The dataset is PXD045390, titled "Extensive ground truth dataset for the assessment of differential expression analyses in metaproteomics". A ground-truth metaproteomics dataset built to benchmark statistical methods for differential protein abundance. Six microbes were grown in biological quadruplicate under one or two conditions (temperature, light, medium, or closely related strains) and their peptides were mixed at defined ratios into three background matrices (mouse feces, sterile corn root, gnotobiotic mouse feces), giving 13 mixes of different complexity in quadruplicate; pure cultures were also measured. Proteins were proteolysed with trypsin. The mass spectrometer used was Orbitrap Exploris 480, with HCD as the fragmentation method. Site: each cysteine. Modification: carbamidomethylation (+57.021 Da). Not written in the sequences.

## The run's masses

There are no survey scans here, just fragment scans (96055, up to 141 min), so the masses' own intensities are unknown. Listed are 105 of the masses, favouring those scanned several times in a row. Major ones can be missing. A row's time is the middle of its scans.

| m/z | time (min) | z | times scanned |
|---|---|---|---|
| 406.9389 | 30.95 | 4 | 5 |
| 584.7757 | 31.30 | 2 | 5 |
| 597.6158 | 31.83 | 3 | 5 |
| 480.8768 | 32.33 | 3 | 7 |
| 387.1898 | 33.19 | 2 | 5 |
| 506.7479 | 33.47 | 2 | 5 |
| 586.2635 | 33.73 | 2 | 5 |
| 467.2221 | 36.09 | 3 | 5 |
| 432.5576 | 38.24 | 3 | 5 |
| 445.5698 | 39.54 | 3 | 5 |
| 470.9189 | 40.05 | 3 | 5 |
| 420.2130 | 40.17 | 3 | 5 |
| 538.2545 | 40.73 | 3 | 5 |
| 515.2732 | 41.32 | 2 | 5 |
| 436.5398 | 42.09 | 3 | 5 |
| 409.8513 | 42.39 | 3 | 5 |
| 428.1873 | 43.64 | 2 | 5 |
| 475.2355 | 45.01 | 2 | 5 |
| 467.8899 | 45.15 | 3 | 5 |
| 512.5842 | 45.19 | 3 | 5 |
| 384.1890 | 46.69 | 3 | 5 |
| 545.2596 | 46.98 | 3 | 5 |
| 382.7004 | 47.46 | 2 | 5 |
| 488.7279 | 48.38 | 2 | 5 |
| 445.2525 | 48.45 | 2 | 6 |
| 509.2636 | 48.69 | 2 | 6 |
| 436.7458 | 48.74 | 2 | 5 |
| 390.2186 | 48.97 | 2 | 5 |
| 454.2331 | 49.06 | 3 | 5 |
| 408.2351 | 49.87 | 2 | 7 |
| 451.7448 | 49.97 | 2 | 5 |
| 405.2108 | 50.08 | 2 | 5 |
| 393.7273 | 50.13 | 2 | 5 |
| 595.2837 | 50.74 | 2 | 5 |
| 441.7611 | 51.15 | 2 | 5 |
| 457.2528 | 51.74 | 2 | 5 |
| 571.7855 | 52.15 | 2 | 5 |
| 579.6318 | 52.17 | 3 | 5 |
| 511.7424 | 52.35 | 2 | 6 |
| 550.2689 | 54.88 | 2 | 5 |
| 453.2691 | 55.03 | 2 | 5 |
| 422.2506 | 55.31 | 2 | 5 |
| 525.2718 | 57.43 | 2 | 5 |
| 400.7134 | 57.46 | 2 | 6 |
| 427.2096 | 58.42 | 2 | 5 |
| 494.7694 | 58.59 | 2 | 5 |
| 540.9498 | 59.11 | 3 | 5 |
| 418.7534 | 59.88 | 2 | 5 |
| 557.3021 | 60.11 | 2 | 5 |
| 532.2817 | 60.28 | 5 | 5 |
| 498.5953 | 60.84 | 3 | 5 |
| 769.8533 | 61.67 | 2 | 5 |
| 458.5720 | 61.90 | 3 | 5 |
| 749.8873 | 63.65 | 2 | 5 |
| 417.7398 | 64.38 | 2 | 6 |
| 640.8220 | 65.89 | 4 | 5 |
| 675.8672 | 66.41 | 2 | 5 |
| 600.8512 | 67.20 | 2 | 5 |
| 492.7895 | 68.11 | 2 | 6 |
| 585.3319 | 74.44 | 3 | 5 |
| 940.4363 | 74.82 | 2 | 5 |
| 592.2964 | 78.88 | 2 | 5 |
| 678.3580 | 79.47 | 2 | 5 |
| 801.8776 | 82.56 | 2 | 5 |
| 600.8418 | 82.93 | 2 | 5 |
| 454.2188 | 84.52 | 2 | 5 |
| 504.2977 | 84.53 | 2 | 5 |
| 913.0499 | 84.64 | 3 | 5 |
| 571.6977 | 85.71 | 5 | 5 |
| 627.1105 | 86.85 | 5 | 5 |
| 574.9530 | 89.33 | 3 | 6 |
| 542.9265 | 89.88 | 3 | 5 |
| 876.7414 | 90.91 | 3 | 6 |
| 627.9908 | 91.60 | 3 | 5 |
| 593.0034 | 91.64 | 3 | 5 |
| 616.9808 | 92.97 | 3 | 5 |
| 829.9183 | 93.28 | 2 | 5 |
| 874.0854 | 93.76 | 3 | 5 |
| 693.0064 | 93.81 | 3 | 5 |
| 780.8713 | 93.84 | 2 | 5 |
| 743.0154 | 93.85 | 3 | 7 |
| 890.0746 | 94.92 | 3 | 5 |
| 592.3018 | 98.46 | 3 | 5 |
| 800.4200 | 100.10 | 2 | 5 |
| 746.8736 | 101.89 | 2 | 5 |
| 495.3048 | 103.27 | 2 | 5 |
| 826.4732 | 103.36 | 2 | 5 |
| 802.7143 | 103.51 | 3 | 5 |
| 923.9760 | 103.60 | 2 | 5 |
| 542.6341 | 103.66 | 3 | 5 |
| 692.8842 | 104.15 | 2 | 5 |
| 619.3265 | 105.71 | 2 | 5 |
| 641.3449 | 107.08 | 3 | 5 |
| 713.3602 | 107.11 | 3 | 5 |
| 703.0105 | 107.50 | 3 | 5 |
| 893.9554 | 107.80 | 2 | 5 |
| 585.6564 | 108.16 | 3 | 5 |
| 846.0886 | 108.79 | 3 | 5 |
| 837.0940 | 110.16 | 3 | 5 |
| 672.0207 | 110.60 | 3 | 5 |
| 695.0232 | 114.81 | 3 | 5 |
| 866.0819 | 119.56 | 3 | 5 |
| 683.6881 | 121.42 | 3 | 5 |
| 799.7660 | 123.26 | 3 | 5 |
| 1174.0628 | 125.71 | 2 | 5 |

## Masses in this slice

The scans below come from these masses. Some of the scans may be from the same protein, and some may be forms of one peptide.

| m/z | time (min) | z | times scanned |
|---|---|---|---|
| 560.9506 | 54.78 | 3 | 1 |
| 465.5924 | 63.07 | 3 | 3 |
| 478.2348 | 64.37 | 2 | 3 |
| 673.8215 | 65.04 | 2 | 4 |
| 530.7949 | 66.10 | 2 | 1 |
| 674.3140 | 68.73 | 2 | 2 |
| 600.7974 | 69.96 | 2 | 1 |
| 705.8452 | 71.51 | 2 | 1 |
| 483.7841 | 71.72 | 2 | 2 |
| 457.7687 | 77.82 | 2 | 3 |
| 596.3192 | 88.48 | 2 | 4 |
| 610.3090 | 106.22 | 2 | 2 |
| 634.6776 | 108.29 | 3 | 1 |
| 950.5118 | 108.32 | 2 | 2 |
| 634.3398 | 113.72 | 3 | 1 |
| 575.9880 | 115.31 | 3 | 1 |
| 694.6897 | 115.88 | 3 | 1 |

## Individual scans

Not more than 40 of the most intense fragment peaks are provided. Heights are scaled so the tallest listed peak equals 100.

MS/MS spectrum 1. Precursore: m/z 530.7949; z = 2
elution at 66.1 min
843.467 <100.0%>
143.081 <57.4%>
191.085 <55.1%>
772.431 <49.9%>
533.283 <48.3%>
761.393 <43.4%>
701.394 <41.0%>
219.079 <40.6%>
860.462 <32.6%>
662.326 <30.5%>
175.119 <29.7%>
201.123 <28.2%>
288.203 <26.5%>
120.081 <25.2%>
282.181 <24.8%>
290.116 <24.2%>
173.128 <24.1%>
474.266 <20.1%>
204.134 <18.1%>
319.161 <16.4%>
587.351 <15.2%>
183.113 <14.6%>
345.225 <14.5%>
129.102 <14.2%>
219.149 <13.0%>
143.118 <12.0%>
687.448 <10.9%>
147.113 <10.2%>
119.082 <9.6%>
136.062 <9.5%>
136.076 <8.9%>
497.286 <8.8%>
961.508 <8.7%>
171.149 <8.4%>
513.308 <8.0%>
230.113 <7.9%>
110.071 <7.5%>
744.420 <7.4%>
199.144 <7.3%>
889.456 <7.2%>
Labelled peaks:
120.081  Imm-F
173.128  a2
175.119  y1
183.113  b2-H2O
201.123  b2
282.181  b3-H2O
533.283  y5
662.326  y6
761.393  y7
860.462  y8
961.508  y9
Best match: VTVVEPGGFR, 99%
Probably mixed in: SMAANLEGLR, charge 2, m/z 531.27; its peaks: b2 219.079, y2 288.203, b3 290.116, y3 345.225, y4 474.266, y5 587.351, y6 701.394, y7 772.431, y8 843.467

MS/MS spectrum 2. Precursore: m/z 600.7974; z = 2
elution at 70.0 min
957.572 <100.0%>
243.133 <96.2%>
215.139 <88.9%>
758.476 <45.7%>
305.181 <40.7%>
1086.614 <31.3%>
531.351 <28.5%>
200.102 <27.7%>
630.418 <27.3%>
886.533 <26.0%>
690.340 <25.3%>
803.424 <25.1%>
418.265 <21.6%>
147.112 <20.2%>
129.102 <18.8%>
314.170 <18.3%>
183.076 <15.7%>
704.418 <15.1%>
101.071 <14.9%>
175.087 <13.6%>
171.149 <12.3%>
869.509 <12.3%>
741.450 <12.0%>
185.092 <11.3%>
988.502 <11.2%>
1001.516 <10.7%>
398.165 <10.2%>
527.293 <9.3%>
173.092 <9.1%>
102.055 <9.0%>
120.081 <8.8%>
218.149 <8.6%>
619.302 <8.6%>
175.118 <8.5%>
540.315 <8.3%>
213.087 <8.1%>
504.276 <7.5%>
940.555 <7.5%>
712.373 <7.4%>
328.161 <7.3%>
Labelled peaks:
101.071  Imm-Q
102.055  Imm-E
175.118  y1
185.092  a2
213.087  b2
398.165  b4
504.276  y4
619.302  y5
690.340  y6
803.424  y7
988.502  y9
Best match: DPGQLADLSER, 90%
Probably mixed in: IEAQQVLISAK, charge 2, m/z 600.36; its peaks: y1 147.112, y2 218.149, b2 243.133, y3 305.181, b3 314.170, y4 418.265, y5 531.351, y6 630.418, y7 758.476, y8 886.533, y9 957.572, y10 1086.614

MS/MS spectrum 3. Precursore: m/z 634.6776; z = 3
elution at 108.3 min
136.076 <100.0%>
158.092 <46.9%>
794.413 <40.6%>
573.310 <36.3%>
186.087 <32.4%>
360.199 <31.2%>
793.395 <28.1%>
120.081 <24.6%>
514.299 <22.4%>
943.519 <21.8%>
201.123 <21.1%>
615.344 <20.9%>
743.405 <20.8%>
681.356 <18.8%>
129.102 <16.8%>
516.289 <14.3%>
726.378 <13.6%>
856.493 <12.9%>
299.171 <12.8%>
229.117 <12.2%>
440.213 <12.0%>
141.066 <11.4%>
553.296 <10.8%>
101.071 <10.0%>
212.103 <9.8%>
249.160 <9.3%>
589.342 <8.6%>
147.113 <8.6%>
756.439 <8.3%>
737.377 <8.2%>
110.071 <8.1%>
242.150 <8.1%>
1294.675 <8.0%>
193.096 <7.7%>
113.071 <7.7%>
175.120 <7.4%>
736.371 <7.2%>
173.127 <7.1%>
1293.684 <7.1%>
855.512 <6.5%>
Labelled peaks:
101.071  Imm-Q
129.102  y1-H2O
136.076  Imm-Y
147.113  y1
212.103  b2
299.171  y6-H2O(2+)
440.213  b4
514.299  y5
553.296  b5
615.344  y6
681.356  b6
726.378  y7-NH3
743.405  y7
856.493  y8
943.519  y9
Best match: NPDIIQLYSLQTPNGVK at M+2, 99%

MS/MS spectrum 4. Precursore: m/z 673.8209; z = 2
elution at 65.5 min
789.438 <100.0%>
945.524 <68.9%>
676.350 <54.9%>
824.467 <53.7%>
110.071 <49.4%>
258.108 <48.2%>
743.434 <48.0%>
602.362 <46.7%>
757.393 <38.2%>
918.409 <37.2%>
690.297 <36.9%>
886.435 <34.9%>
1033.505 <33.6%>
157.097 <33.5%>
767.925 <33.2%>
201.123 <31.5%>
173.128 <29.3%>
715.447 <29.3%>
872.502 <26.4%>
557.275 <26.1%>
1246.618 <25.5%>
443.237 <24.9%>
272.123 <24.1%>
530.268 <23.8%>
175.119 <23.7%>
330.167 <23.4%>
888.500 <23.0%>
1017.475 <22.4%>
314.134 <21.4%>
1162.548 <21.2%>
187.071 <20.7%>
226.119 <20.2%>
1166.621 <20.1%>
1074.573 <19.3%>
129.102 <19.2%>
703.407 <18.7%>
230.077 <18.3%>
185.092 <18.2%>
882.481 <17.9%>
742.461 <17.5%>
Labelled peaks:
157.097  a2
175.119  y1
185.092  b2
314.134  b3
330.167  ESL internal
443.237  y4
557.275  y5
757.393  y7
886.435  y8
1033.505  y9
1162.548  y10
Best match: SPEFESLNPNGR, 99%
Probably mixed in: VGNEGVITVEEAK, charge 2, m/z 672.85; its peaks: y6 676.350, y7 789.438, y8 888.500, y9 945.524, y10 1074.573

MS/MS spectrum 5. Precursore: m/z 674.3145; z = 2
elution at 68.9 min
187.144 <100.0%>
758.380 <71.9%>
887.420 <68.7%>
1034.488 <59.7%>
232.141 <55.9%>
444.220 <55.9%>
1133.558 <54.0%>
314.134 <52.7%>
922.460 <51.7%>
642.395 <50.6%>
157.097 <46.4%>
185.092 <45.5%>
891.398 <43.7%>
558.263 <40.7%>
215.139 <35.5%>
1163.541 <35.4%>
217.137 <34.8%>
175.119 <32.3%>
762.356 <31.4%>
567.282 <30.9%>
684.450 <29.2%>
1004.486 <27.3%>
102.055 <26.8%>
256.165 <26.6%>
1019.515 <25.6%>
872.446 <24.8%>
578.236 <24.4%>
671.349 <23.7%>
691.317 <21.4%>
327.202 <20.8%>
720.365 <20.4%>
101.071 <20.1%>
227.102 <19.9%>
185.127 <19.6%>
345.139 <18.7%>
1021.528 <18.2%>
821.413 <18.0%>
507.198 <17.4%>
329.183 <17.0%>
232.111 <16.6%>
Against scan 4, this peptide measures about 0.99 Da heavier. Recurring here: scan 4's b2, b3 and y1. Shifted by that mass: scan 4's y4 to 444.220, y5 to 558.263, y7 to 758.380, y8 to 887.420, y9 to 1034.488.
Labelled peaks:
102.055  Imm-E
157.097  a2
175.119  y1
185.092  b2
227.102  PE internal
232.141  y2
314.134  b3
444.220  y4
558.263  y5
671.349  y6
758.380  y7
887.420  y8
1034.488  y9
1163.541  y10
Best match: SPEFESLNPN[Deamidated]GR, 99%

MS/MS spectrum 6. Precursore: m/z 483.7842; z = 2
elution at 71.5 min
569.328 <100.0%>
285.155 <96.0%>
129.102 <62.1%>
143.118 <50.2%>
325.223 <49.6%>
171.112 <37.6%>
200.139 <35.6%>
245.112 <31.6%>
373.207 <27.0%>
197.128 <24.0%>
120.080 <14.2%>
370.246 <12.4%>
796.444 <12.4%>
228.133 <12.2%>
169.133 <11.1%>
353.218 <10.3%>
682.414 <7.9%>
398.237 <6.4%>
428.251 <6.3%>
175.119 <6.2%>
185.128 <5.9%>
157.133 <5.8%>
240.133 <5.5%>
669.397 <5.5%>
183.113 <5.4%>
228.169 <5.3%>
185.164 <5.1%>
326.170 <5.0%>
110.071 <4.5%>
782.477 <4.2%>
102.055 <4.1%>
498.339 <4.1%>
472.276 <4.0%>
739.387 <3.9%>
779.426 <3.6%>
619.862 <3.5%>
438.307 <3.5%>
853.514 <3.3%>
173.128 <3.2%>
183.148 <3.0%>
Labelled peaks:
102.055  Imm-E
143.118  a2
169.133  PV-CO internal
171.112  b2
197.128  PV internal
200.139  LN-CO internal
228.133  LN internal
228.169  VK internal
245.112  y2
285.155  b3
325.223  PVK internal
353.218  b7-NH3(2+)
370.246  a4
373.207  y3
398.237  b4
438.307  IPVK internal
472.276  y4
569.328  y5
682.414  y6
779.426  y7-NH3
Best match: GLNIPVKPE, 99%

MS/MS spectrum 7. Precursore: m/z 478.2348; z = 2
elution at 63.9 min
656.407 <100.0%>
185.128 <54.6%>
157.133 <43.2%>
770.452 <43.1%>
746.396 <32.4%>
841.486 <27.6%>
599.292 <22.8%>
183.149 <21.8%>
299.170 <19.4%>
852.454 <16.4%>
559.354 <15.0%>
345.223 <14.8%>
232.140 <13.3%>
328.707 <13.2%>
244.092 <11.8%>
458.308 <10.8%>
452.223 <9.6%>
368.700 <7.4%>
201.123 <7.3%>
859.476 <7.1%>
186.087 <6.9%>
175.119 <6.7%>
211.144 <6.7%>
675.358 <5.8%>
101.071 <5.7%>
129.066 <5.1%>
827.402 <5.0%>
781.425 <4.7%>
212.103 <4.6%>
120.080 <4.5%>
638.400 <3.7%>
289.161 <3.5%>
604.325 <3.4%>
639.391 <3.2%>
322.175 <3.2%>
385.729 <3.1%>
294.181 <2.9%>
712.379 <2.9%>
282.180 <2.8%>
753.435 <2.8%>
Labelled peaks:
101.071  a2
120.080  Imm-F
129.066  b2
175.119  y1
232.140  y2
244.092  b3
289.161  y3
452.223  y4
599.292  y5
712.379  y6
827.402  y7
Best match: GADIFYGGR, 99%
Probably mixed in: IANPTILGR, charge 2, m/z 477.79; its peaks: b2 185.128, b3 299.170, y3 345.223, y4 458.308, y5 559.354, y6 656.407, y7 770.452, y8 841.486

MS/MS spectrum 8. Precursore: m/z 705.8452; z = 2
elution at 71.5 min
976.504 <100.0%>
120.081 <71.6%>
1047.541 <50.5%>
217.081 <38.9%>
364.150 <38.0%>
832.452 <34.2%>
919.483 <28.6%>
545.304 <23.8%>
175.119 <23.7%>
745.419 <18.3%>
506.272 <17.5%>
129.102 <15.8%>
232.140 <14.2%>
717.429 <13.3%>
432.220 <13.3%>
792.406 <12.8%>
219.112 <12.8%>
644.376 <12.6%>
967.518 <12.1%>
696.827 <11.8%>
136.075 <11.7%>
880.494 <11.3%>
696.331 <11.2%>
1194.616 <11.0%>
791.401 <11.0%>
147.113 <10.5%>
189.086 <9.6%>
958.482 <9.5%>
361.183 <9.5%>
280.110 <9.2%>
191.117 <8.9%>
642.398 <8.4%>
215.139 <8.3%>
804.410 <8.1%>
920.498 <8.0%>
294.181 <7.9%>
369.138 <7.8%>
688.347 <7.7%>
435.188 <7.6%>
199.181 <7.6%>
Labelled peaks:
120.081  Imm-F
175.119  y1
189.086  a2
191.117  FA-CO internal
217.081  b2
219.112  FA internal
232.140  y2
361.183  y3
364.150  b3
432.220  y4
435.188  b4
545.304  y5
644.376  y6
745.419  y7
832.452  y8
919.483  y9
976.504  y10
1047.541  y11
1194.616  y12
Best match: TDFAGSSTVLAEGR, 99%

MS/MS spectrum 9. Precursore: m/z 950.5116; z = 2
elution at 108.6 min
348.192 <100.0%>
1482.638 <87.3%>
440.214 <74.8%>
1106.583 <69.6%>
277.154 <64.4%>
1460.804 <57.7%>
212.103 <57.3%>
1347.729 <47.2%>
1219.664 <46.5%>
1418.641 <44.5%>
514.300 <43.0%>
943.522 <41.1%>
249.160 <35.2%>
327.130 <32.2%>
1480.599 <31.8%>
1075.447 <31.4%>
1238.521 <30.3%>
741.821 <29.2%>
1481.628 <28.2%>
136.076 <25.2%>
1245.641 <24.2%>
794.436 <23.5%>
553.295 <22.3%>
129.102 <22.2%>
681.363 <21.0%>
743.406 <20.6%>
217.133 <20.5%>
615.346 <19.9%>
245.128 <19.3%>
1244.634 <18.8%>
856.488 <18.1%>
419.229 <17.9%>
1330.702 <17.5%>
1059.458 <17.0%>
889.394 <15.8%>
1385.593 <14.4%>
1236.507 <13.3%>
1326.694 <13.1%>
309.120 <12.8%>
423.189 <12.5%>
Labelled peaks:
129.102  y1-H2O
136.076  Imm-Y
212.103  b2
309.120  b3-H2O
327.130  b3
423.189  b4-NH3
440.214  b4
514.300  y5
553.295  b5
615.346  y6
681.363  b6
743.406  y7
794.436  b7
856.488  y8
943.522  y9
1106.583  y10
1219.664  y11
1330.702  y12-NH3
1347.729  y12
1460.804  y13
Best match: NPDIIQLYSLQTPNGVK, 99%
Probably mixed in: LYAAPFYGESSM[Oxidation]VMYR, charge 2, m/z 950.93; its peaks: b2 277.154, b3 348.192, b4 419.229, y7 889.394, y10 1238.521, y11 1385.593, y12 1482.638

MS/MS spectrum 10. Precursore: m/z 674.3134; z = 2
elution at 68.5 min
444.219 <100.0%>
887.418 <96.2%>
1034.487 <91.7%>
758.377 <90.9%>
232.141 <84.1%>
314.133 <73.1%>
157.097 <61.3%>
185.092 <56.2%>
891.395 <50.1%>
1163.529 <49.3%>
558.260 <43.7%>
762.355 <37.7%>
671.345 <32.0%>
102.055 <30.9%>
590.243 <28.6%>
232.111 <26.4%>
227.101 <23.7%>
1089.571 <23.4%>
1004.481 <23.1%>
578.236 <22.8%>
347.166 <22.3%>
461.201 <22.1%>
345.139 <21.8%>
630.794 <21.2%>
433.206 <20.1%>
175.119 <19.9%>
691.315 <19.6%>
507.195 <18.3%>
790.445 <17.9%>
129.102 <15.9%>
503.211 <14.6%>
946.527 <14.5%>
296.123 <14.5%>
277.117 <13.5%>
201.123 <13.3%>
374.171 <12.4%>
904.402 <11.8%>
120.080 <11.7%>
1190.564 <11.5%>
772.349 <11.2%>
Same precursor as scan 5 and at about the same time. Recurring here: scan 5's y2, y4, y5, y6, y7, y8, y9 and y10.
Labelled peaks:
102.055  Imm-E
120.080  Imm-F
157.097  a2
175.119  y1
185.092  b2
201.123  SL internal
227.101  PE internal
232.141  y2
277.117  EF internal
296.123  b3-H2O
314.133  b3
347.166  y3
374.171  PEF internal
433.206  a4
444.219  y4
461.201  b4
503.211  PEFE internal
558.260  y5
590.243  b5
630.794  y11(2+)
671.345  y6
758.377  y7
772.349  b7-H2O
887.418  y8
904.402  b8
1034.487  y9
1163.529  y10
Best match: SPEFESLNPN[Deamidated]GR, 99%

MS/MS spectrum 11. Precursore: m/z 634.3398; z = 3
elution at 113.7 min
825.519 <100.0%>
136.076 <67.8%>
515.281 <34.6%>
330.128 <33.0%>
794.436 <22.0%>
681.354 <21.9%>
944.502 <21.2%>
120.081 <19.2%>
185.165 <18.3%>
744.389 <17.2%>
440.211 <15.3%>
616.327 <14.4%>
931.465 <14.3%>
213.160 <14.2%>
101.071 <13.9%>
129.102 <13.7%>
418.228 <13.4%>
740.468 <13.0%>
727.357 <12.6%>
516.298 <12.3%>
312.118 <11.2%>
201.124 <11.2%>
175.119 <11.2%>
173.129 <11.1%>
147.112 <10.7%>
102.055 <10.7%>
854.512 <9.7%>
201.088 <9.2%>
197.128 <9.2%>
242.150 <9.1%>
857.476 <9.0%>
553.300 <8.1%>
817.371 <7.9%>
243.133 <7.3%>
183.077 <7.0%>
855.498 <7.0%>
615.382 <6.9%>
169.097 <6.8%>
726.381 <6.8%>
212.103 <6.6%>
Compared with scan 9, the neutral mass is about 0.99 Da heavier. Recurring here: scan 9's b2, b4, b5, b6 and b7. Moved by the same mass: scan 9's y5 to 515.281, y6 to 616.327, y7 to 744.389, y8 to 857.476, y9 to 944.502.
Labelled peaks:
101.071  Imm-Q
129.102  y1-H2O
136.076  Imm-Y
147.112  y1
173.129  SL-CO internal
201.124  SL internal
212.103  b2
242.150  IQ internal
418.228  y4
440.211  b4
515.281  y5
553.300  b5
616.327  y6
681.354  b6
726.381  y7-H2O
727.357  y7-NH3
744.389  y7
794.436  b7
857.476  y8
944.502  y9
Best match: NPDIIQLYSLQTPN[Deamidated]GVK, 95%

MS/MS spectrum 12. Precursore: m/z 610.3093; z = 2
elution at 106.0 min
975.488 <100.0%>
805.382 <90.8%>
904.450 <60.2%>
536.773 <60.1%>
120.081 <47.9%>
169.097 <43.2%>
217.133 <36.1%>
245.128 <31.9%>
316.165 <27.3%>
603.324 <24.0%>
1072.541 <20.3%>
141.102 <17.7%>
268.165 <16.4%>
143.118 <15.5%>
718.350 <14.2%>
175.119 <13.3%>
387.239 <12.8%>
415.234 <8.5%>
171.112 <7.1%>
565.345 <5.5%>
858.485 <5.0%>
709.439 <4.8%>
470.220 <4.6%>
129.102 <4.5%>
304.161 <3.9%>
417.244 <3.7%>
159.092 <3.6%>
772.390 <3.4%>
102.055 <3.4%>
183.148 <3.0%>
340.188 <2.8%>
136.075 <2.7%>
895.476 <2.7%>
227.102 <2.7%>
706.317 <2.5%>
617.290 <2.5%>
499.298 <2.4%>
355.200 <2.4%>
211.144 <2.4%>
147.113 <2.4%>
Labelled peaks:
102.055  Imm-E
120.081  Imm-F
141.102  PA-CO internal
143.118  AV-CO internal
159.092  Imm-W
169.097  PA internal
171.112  AV internal
175.119  y1
217.133  a2
245.128  b2
268.165  PAV internal
304.161  y2
316.165  b3
355.200  PAVS internal
387.239  a4
415.234  b4
417.244  y3
470.220  PAVSD internal
536.773  y9(2+)
603.324  y4
617.290  b6
718.350  y5
805.382  y6
904.450  y7
975.488  y8
1072.541  y9
Best match: FPAVSDWLER, 99%

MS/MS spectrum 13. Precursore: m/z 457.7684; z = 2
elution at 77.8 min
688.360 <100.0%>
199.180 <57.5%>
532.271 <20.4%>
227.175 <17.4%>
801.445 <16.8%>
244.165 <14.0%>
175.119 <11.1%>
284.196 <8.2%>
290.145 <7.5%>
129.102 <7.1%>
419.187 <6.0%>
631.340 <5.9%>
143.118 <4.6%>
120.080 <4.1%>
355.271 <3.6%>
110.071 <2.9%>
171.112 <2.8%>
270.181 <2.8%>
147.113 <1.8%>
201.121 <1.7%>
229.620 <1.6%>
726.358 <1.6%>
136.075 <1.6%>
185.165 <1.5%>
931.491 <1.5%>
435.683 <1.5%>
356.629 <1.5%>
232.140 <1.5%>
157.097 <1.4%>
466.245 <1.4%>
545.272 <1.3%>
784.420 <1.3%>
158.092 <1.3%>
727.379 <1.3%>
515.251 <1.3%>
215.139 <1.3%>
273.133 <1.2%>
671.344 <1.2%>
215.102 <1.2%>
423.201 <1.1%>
Labelled peaks:
129.102  GV-CO internal
143.118  LG-CO internal
157.097  GV internal
158.092  y1-NH3
171.112  LG internal
175.119  y1
199.180  a2
227.175  b2
270.181  LGV internal
284.196  b3
290.145  y2
419.187  y3
532.271  y4
631.340  y5
688.360  y6
784.420  y7-NH3
801.445  y7
Best match: LLGVLEDR, 99%

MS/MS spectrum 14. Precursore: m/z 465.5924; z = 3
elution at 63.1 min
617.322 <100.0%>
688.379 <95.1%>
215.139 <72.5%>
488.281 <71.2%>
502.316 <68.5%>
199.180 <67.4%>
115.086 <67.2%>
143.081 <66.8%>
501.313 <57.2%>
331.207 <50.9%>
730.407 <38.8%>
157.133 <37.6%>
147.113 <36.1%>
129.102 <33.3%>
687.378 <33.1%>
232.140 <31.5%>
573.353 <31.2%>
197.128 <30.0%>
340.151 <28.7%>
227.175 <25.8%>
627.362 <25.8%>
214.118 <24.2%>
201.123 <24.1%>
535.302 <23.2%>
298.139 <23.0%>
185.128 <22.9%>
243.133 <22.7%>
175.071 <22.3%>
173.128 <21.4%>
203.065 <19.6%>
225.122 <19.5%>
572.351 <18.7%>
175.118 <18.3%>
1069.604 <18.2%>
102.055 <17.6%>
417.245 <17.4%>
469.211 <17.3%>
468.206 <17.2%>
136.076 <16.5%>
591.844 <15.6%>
Labelled peaks:
102.055  Imm-E
129.102  y1-H2O
147.113  y1
199.180  a2
227.175  b2
Best match: LLLGSDAVHNVEK, 60%; alternatively IPDELGPTANVLR, 10%
Probably mixed in: ELDAGIVGR, charge 2, m/z 465.26; its peaks: y1 175.118, y2 232.140, b2 243.133, y3 331.207, y5 501.313, y6 572.351, y7 687.378

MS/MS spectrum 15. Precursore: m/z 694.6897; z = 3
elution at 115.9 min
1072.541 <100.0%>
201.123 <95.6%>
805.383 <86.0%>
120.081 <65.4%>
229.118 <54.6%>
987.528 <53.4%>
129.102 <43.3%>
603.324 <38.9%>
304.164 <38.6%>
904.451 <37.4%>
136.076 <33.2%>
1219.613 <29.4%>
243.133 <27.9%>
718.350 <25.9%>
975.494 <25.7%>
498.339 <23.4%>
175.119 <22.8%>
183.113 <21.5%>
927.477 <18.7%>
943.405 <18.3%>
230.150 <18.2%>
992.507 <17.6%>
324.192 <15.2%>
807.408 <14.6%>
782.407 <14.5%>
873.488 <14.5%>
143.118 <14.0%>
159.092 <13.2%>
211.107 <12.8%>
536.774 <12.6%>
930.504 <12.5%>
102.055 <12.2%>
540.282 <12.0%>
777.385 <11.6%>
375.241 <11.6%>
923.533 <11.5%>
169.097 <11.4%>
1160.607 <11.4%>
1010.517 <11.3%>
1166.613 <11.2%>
Relative to scan 12, the neutral mass is about 862.44 Da heavier. The peaks in common include that scan's y2, y4, y5, y6, y7, y8, y9 and y9(2+).
Labelled peaks:
102.055  a1
120.081  Imm-F
136.076  Imm-Y
159.092  Imm-W
169.097  PA internal
175.119  y1
201.123  a2
211.107  b2-H2O
229.118  b2
230.150  TK internal
243.133  LE internal
304.164  y2
324.192  b3-H2O
536.774  y9(2+)
540.282  YTKF internal
603.324  y4
718.350  y5
805.383  y6
904.451  y7
927.477  y15(2+)
975.494  y8
992.507  b8-H2O
1010.517  b8
1072.541  y9
1160.607  b10-H2O
1219.613  y10
Best match: EVLEYTKFPAVSDWLER, 99%
Probably mixed in: VGFVGGM[Oxidation]DIPLIR, charge 2, m/z 695.39; its peaks: y4 498.339, y7 873.488, y8 930.504, y9 987.528

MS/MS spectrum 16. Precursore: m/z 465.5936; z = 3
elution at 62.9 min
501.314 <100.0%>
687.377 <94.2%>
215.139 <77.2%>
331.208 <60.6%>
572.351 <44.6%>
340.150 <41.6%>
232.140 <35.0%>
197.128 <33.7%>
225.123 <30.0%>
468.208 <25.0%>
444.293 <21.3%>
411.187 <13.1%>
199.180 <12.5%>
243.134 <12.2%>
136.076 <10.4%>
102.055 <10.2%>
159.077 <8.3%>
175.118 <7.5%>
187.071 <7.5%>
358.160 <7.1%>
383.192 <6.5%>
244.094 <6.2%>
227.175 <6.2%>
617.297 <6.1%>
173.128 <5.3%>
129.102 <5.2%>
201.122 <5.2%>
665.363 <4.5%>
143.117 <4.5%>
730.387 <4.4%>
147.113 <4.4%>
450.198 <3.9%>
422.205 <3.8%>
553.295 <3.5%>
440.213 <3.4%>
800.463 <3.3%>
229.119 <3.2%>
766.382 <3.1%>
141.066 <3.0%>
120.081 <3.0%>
Labelled peaks:
102.055  Imm-E
129.102  y1-H2O
147.113  y1
199.180  a2
227.175  b2
Best match: LLLGSDAVHNVEK, 60%
Probably mixed in: ELDAGIVGR, charge 2, m/z 465.26; its peaks: y1 175.118, y2 232.140, b2 243.134, y3 331.208, b3 358.160, y4 444.293, y5 501.314, y6 572.351, y7 687.377, y8 800.463

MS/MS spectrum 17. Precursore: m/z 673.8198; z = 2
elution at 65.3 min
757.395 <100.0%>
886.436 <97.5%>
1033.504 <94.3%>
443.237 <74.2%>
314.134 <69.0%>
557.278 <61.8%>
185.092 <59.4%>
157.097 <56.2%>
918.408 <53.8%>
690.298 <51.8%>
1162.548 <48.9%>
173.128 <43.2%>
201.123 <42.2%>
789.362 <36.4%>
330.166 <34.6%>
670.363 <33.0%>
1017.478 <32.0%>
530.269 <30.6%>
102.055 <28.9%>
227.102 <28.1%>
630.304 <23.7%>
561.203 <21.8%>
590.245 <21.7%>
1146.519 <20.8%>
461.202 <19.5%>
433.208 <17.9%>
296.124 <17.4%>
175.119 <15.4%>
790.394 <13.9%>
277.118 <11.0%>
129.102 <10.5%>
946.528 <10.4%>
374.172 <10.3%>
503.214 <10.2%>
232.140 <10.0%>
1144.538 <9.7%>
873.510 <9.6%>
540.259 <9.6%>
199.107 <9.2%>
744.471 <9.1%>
The same precursor as scan 4 and at about the same time. Shared peaks include scan 4's b3, y1, y4, y5, y7, y8, y9 and y10.
Labelled peaks:
102.055  Imm-E
157.097  a2
175.119  y1
185.092  b2
199.107  PE-CO internal
227.102  PE internal
232.140  y2
277.118  EF internal
296.124  b3-H2O
314.134  b3
374.172  PEF internal
433.208  a4
443.237  y4
461.202  b4
503.214  PEFE internal
557.278  y5
590.245  b5
630.304  y11(2+)
670.363  y6
757.395  y7
886.436  y8
1033.504  y9
1144.538  y10-H2O
1162.548  y10
Best match: SPEFESLNPNGR, 99%
Probably mixed in: SLEVEVCGPGSGR, charge 2, m/z 673.82; its peaks: b2 201.123, b3 330.166, y6 530.269, y7 690.298, y8 789.362, y9 918.408, y10 1017.478, y11 1146.519

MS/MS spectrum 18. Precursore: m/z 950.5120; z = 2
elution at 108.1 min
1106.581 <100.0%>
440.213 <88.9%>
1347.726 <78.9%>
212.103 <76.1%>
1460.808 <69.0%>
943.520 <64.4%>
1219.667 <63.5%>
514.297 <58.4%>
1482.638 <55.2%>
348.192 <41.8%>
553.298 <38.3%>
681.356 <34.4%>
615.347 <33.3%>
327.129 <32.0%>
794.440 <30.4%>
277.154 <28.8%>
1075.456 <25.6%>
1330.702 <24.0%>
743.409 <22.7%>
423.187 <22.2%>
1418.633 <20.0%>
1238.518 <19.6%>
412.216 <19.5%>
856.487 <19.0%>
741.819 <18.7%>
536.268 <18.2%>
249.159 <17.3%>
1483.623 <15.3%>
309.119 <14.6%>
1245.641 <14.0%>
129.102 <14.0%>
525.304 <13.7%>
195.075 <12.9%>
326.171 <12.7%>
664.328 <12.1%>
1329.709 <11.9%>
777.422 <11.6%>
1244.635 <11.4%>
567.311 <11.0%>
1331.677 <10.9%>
Same precursor as scan 9 and at about the same time. Shared peaks include scan 9's y6, y7, y8, y9, y10, y11, y12 and y13.
Labelled peaks:
129.102  y1-H2O
195.075  b2-NH3
212.103  b2
309.119  b3-H2O
326.171  PDI internal
327.129  b3
412.216  a4
423.187  b4-NH3
440.213  b4
514.297  y5
525.304  a5
536.268  b5-NH3
553.298  b5
567.311  PDIIQ internal
615.347  y6
664.328  b6-NH3
681.356  b6
743.409  y7
794.440  b7
856.487  y8
943.520  y9
1106.581  y10
1219.667  y11
1329.709  y12-H2O
1330.702  y12-NH3
1347.726  y12
1460.808  y13
Best match: NPDIIQLYSLQTPNGVK, 99%
Probably mixed in: LYAAPFYGESSM[Oxidation]VMYR, charge 2, m/z 950.93; its peaks: b2 277.154, b3 348.192, y9 1075.456, y10 1238.518, y12 1482.638

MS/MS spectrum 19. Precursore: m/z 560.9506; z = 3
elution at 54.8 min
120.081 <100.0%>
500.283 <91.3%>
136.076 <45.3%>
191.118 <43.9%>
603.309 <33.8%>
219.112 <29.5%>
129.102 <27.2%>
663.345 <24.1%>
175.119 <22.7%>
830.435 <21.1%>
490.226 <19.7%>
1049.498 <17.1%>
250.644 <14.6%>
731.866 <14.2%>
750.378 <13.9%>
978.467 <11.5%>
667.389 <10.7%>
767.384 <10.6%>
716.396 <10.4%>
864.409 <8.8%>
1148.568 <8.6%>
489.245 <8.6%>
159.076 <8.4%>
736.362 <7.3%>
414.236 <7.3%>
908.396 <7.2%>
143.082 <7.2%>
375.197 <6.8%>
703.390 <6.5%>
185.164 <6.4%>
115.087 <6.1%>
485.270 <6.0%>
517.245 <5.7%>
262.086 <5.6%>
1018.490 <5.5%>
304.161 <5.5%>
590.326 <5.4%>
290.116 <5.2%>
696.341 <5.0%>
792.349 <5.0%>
Labelled peaks:
120.081  Imm-F
136.076  Imm-Y
175.119  y1
191.118  a2
219.112  b2
250.644  y4(2+)
304.161  y2
414.236  ADKV internal
500.283  y4
663.345  y5
731.866  y13(2+)
750.378  y6
767.384  y14(2+)
978.467  y8
1018.490  b10
1049.498  y9
1148.568  y10
Best match: FAADKVANNSYPVER, 99%
Probably mixed in: AAM[Oxidation]NLIDAER, charge 2, m/z 560.28; its peaks: b2 143.082, b3 290.116, y3 375.197, y4 490.226, b5 517.245, y5 603.309, y6 716.396, y7 830.435

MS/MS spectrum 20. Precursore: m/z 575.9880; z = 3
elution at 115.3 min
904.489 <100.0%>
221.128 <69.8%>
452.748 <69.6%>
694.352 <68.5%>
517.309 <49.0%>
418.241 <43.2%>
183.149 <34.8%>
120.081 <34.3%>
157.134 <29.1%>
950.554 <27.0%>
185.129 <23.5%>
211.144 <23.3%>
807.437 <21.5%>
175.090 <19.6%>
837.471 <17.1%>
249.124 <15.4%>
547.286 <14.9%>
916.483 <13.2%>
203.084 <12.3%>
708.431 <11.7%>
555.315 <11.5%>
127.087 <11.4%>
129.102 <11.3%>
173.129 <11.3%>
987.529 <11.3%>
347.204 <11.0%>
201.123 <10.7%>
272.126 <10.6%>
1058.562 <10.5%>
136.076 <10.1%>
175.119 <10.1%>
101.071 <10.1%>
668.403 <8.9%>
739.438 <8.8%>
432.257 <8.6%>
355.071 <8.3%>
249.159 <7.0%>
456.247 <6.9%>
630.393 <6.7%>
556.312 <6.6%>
Labelled peaks:
157.134  a2
175.119  y1
185.129  b2
272.126  AEA internal
347.204  y3
418.241  y4
456.247  b5
517.309  y5
555.315  b6
630.393  y6
668.403  b7
739.438  b8
916.483  y9
987.529  y10
1058.562  y11
Best match: ALAEAVLAAGDNLVATAR, 99%
Probably mixed in: TFPLFDLSGR, charge 2, m/z 576.80; its peaks: b2 249.124, y4 432.257, y5 547.286, y6 694.352, y7 807.437, y8 904.489

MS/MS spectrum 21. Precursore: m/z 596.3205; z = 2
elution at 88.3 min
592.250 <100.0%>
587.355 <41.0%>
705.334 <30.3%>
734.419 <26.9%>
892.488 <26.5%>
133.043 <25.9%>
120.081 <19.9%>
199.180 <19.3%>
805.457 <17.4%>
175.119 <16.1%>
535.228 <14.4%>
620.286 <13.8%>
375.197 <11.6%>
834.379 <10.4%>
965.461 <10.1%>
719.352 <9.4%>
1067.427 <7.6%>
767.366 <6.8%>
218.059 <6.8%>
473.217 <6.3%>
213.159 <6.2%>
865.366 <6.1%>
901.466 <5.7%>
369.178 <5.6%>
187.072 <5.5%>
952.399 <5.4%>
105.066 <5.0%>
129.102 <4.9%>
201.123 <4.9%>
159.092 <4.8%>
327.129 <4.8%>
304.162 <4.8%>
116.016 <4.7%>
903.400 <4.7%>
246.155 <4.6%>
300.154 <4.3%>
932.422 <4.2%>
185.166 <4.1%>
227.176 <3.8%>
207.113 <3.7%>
Labelled peaks:
120.081  Imm-F
175.119  y1
187.072  b2
300.154  b3
369.178  b4-H2O
587.355  y5
734.419  y6
805.457  y7
892.488  y8
Best match: ADLSAFPITTR, 99%
Probably mixed in: VGVGCFVDSCIGCAER, charge 3, m/z 595.93; its peaks: y2 304.162, y3 375.197, b5 473.217, y4 535.228, y5 592.250, b6 620.286, y6 705.334, b7 719.352, b8 834.379, y7 865.366, y8 952.399, y9 1067.427

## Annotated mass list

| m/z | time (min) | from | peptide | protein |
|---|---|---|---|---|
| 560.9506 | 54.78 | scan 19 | FAADKVANNSYPVER | Glutathione S-transferase (Q1MKX6) |
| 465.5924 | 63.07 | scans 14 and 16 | LLLGSDAVHNVEK (uncertain) | Short-chain dehydrogenase/reductase (Q1MDN8), if the peptide is right |
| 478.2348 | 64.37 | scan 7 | GADIFYGGR | Glutathione S-transferase (Q1MKX6) |
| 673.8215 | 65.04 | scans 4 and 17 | SPEFESLNPNGR | Glutathione S-transferase (Q1MKX6) |
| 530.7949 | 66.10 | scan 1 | VTVVEPGGFR | Short-chain dehydrogenase/reductase (Q1MDN8) |
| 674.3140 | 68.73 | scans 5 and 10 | SPEFESLNPN[Deamidated]GR | Glutathione S-transferase (Q1MKX6) |
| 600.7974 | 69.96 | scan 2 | DPGQLADLSER | Short-chain dehydrogenase/reductase (Q1MDN8) |
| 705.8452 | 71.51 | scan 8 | TDFAGSSTVLAEGR | Short-chain dehydrogenase/reductase (Q1MDN8) |
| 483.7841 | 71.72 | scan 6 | GLNIPVKPE | Glutathione S-transferase (Q1MKX6) |
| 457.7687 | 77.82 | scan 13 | LLGVLEDR | Glutathione S-transferase (Q1MKX6) |
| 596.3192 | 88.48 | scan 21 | ADLSAFPITTR | Glutathione S-transferase (Q1MKX6) |
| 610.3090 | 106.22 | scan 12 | FPAVSDWLER | Glutathione S-transferase (Q1MKX6) |
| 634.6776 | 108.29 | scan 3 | NPDIIQLYSLQTPNGVK at M+2 | Glutathione S-transferase (Q1MKX6) |
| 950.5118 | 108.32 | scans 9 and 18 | NPDIIQLYSLQTPNGVK | Glutathione S-transferase (Q1MKX6) |
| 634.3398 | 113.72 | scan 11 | NPDIIQLYSLQTPN[Deamidated]GVK | Glutathione S-transferase (Q1MKX6) |
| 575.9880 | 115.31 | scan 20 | ALAEAVLAAGDNLVATAR | Short-chain dehydrogenase/reductase (Q1MDN8) |
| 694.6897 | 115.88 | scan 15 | EVLEYTKFPAVSDWLER | Glutathione S-transferase (Q1MKX6) |

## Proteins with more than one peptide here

- Scans 1, 2, 8 and 20: 4 peptides of Short-chain dehydrogenase/reductase (RL3451, Q1MDN8, Rhizobium johnstonii). These scans cover residues 17-45 and 173-196 of its 297 residues. Scans 14 and 16 may belong here too.
- Scans 3, 4, 5, 6, 7, 9, 10, 11, 12, 13, 15, 17, 18, 19 and 21: 9 peptides of Glutathione S-transferase (RL0881, Q1MKX6, Rhizobium johnstonii). These scans cover residues 2-12, 17-33, 59-70, 139-153, 161-168, 193-218 and 228-236 of its 236 residues.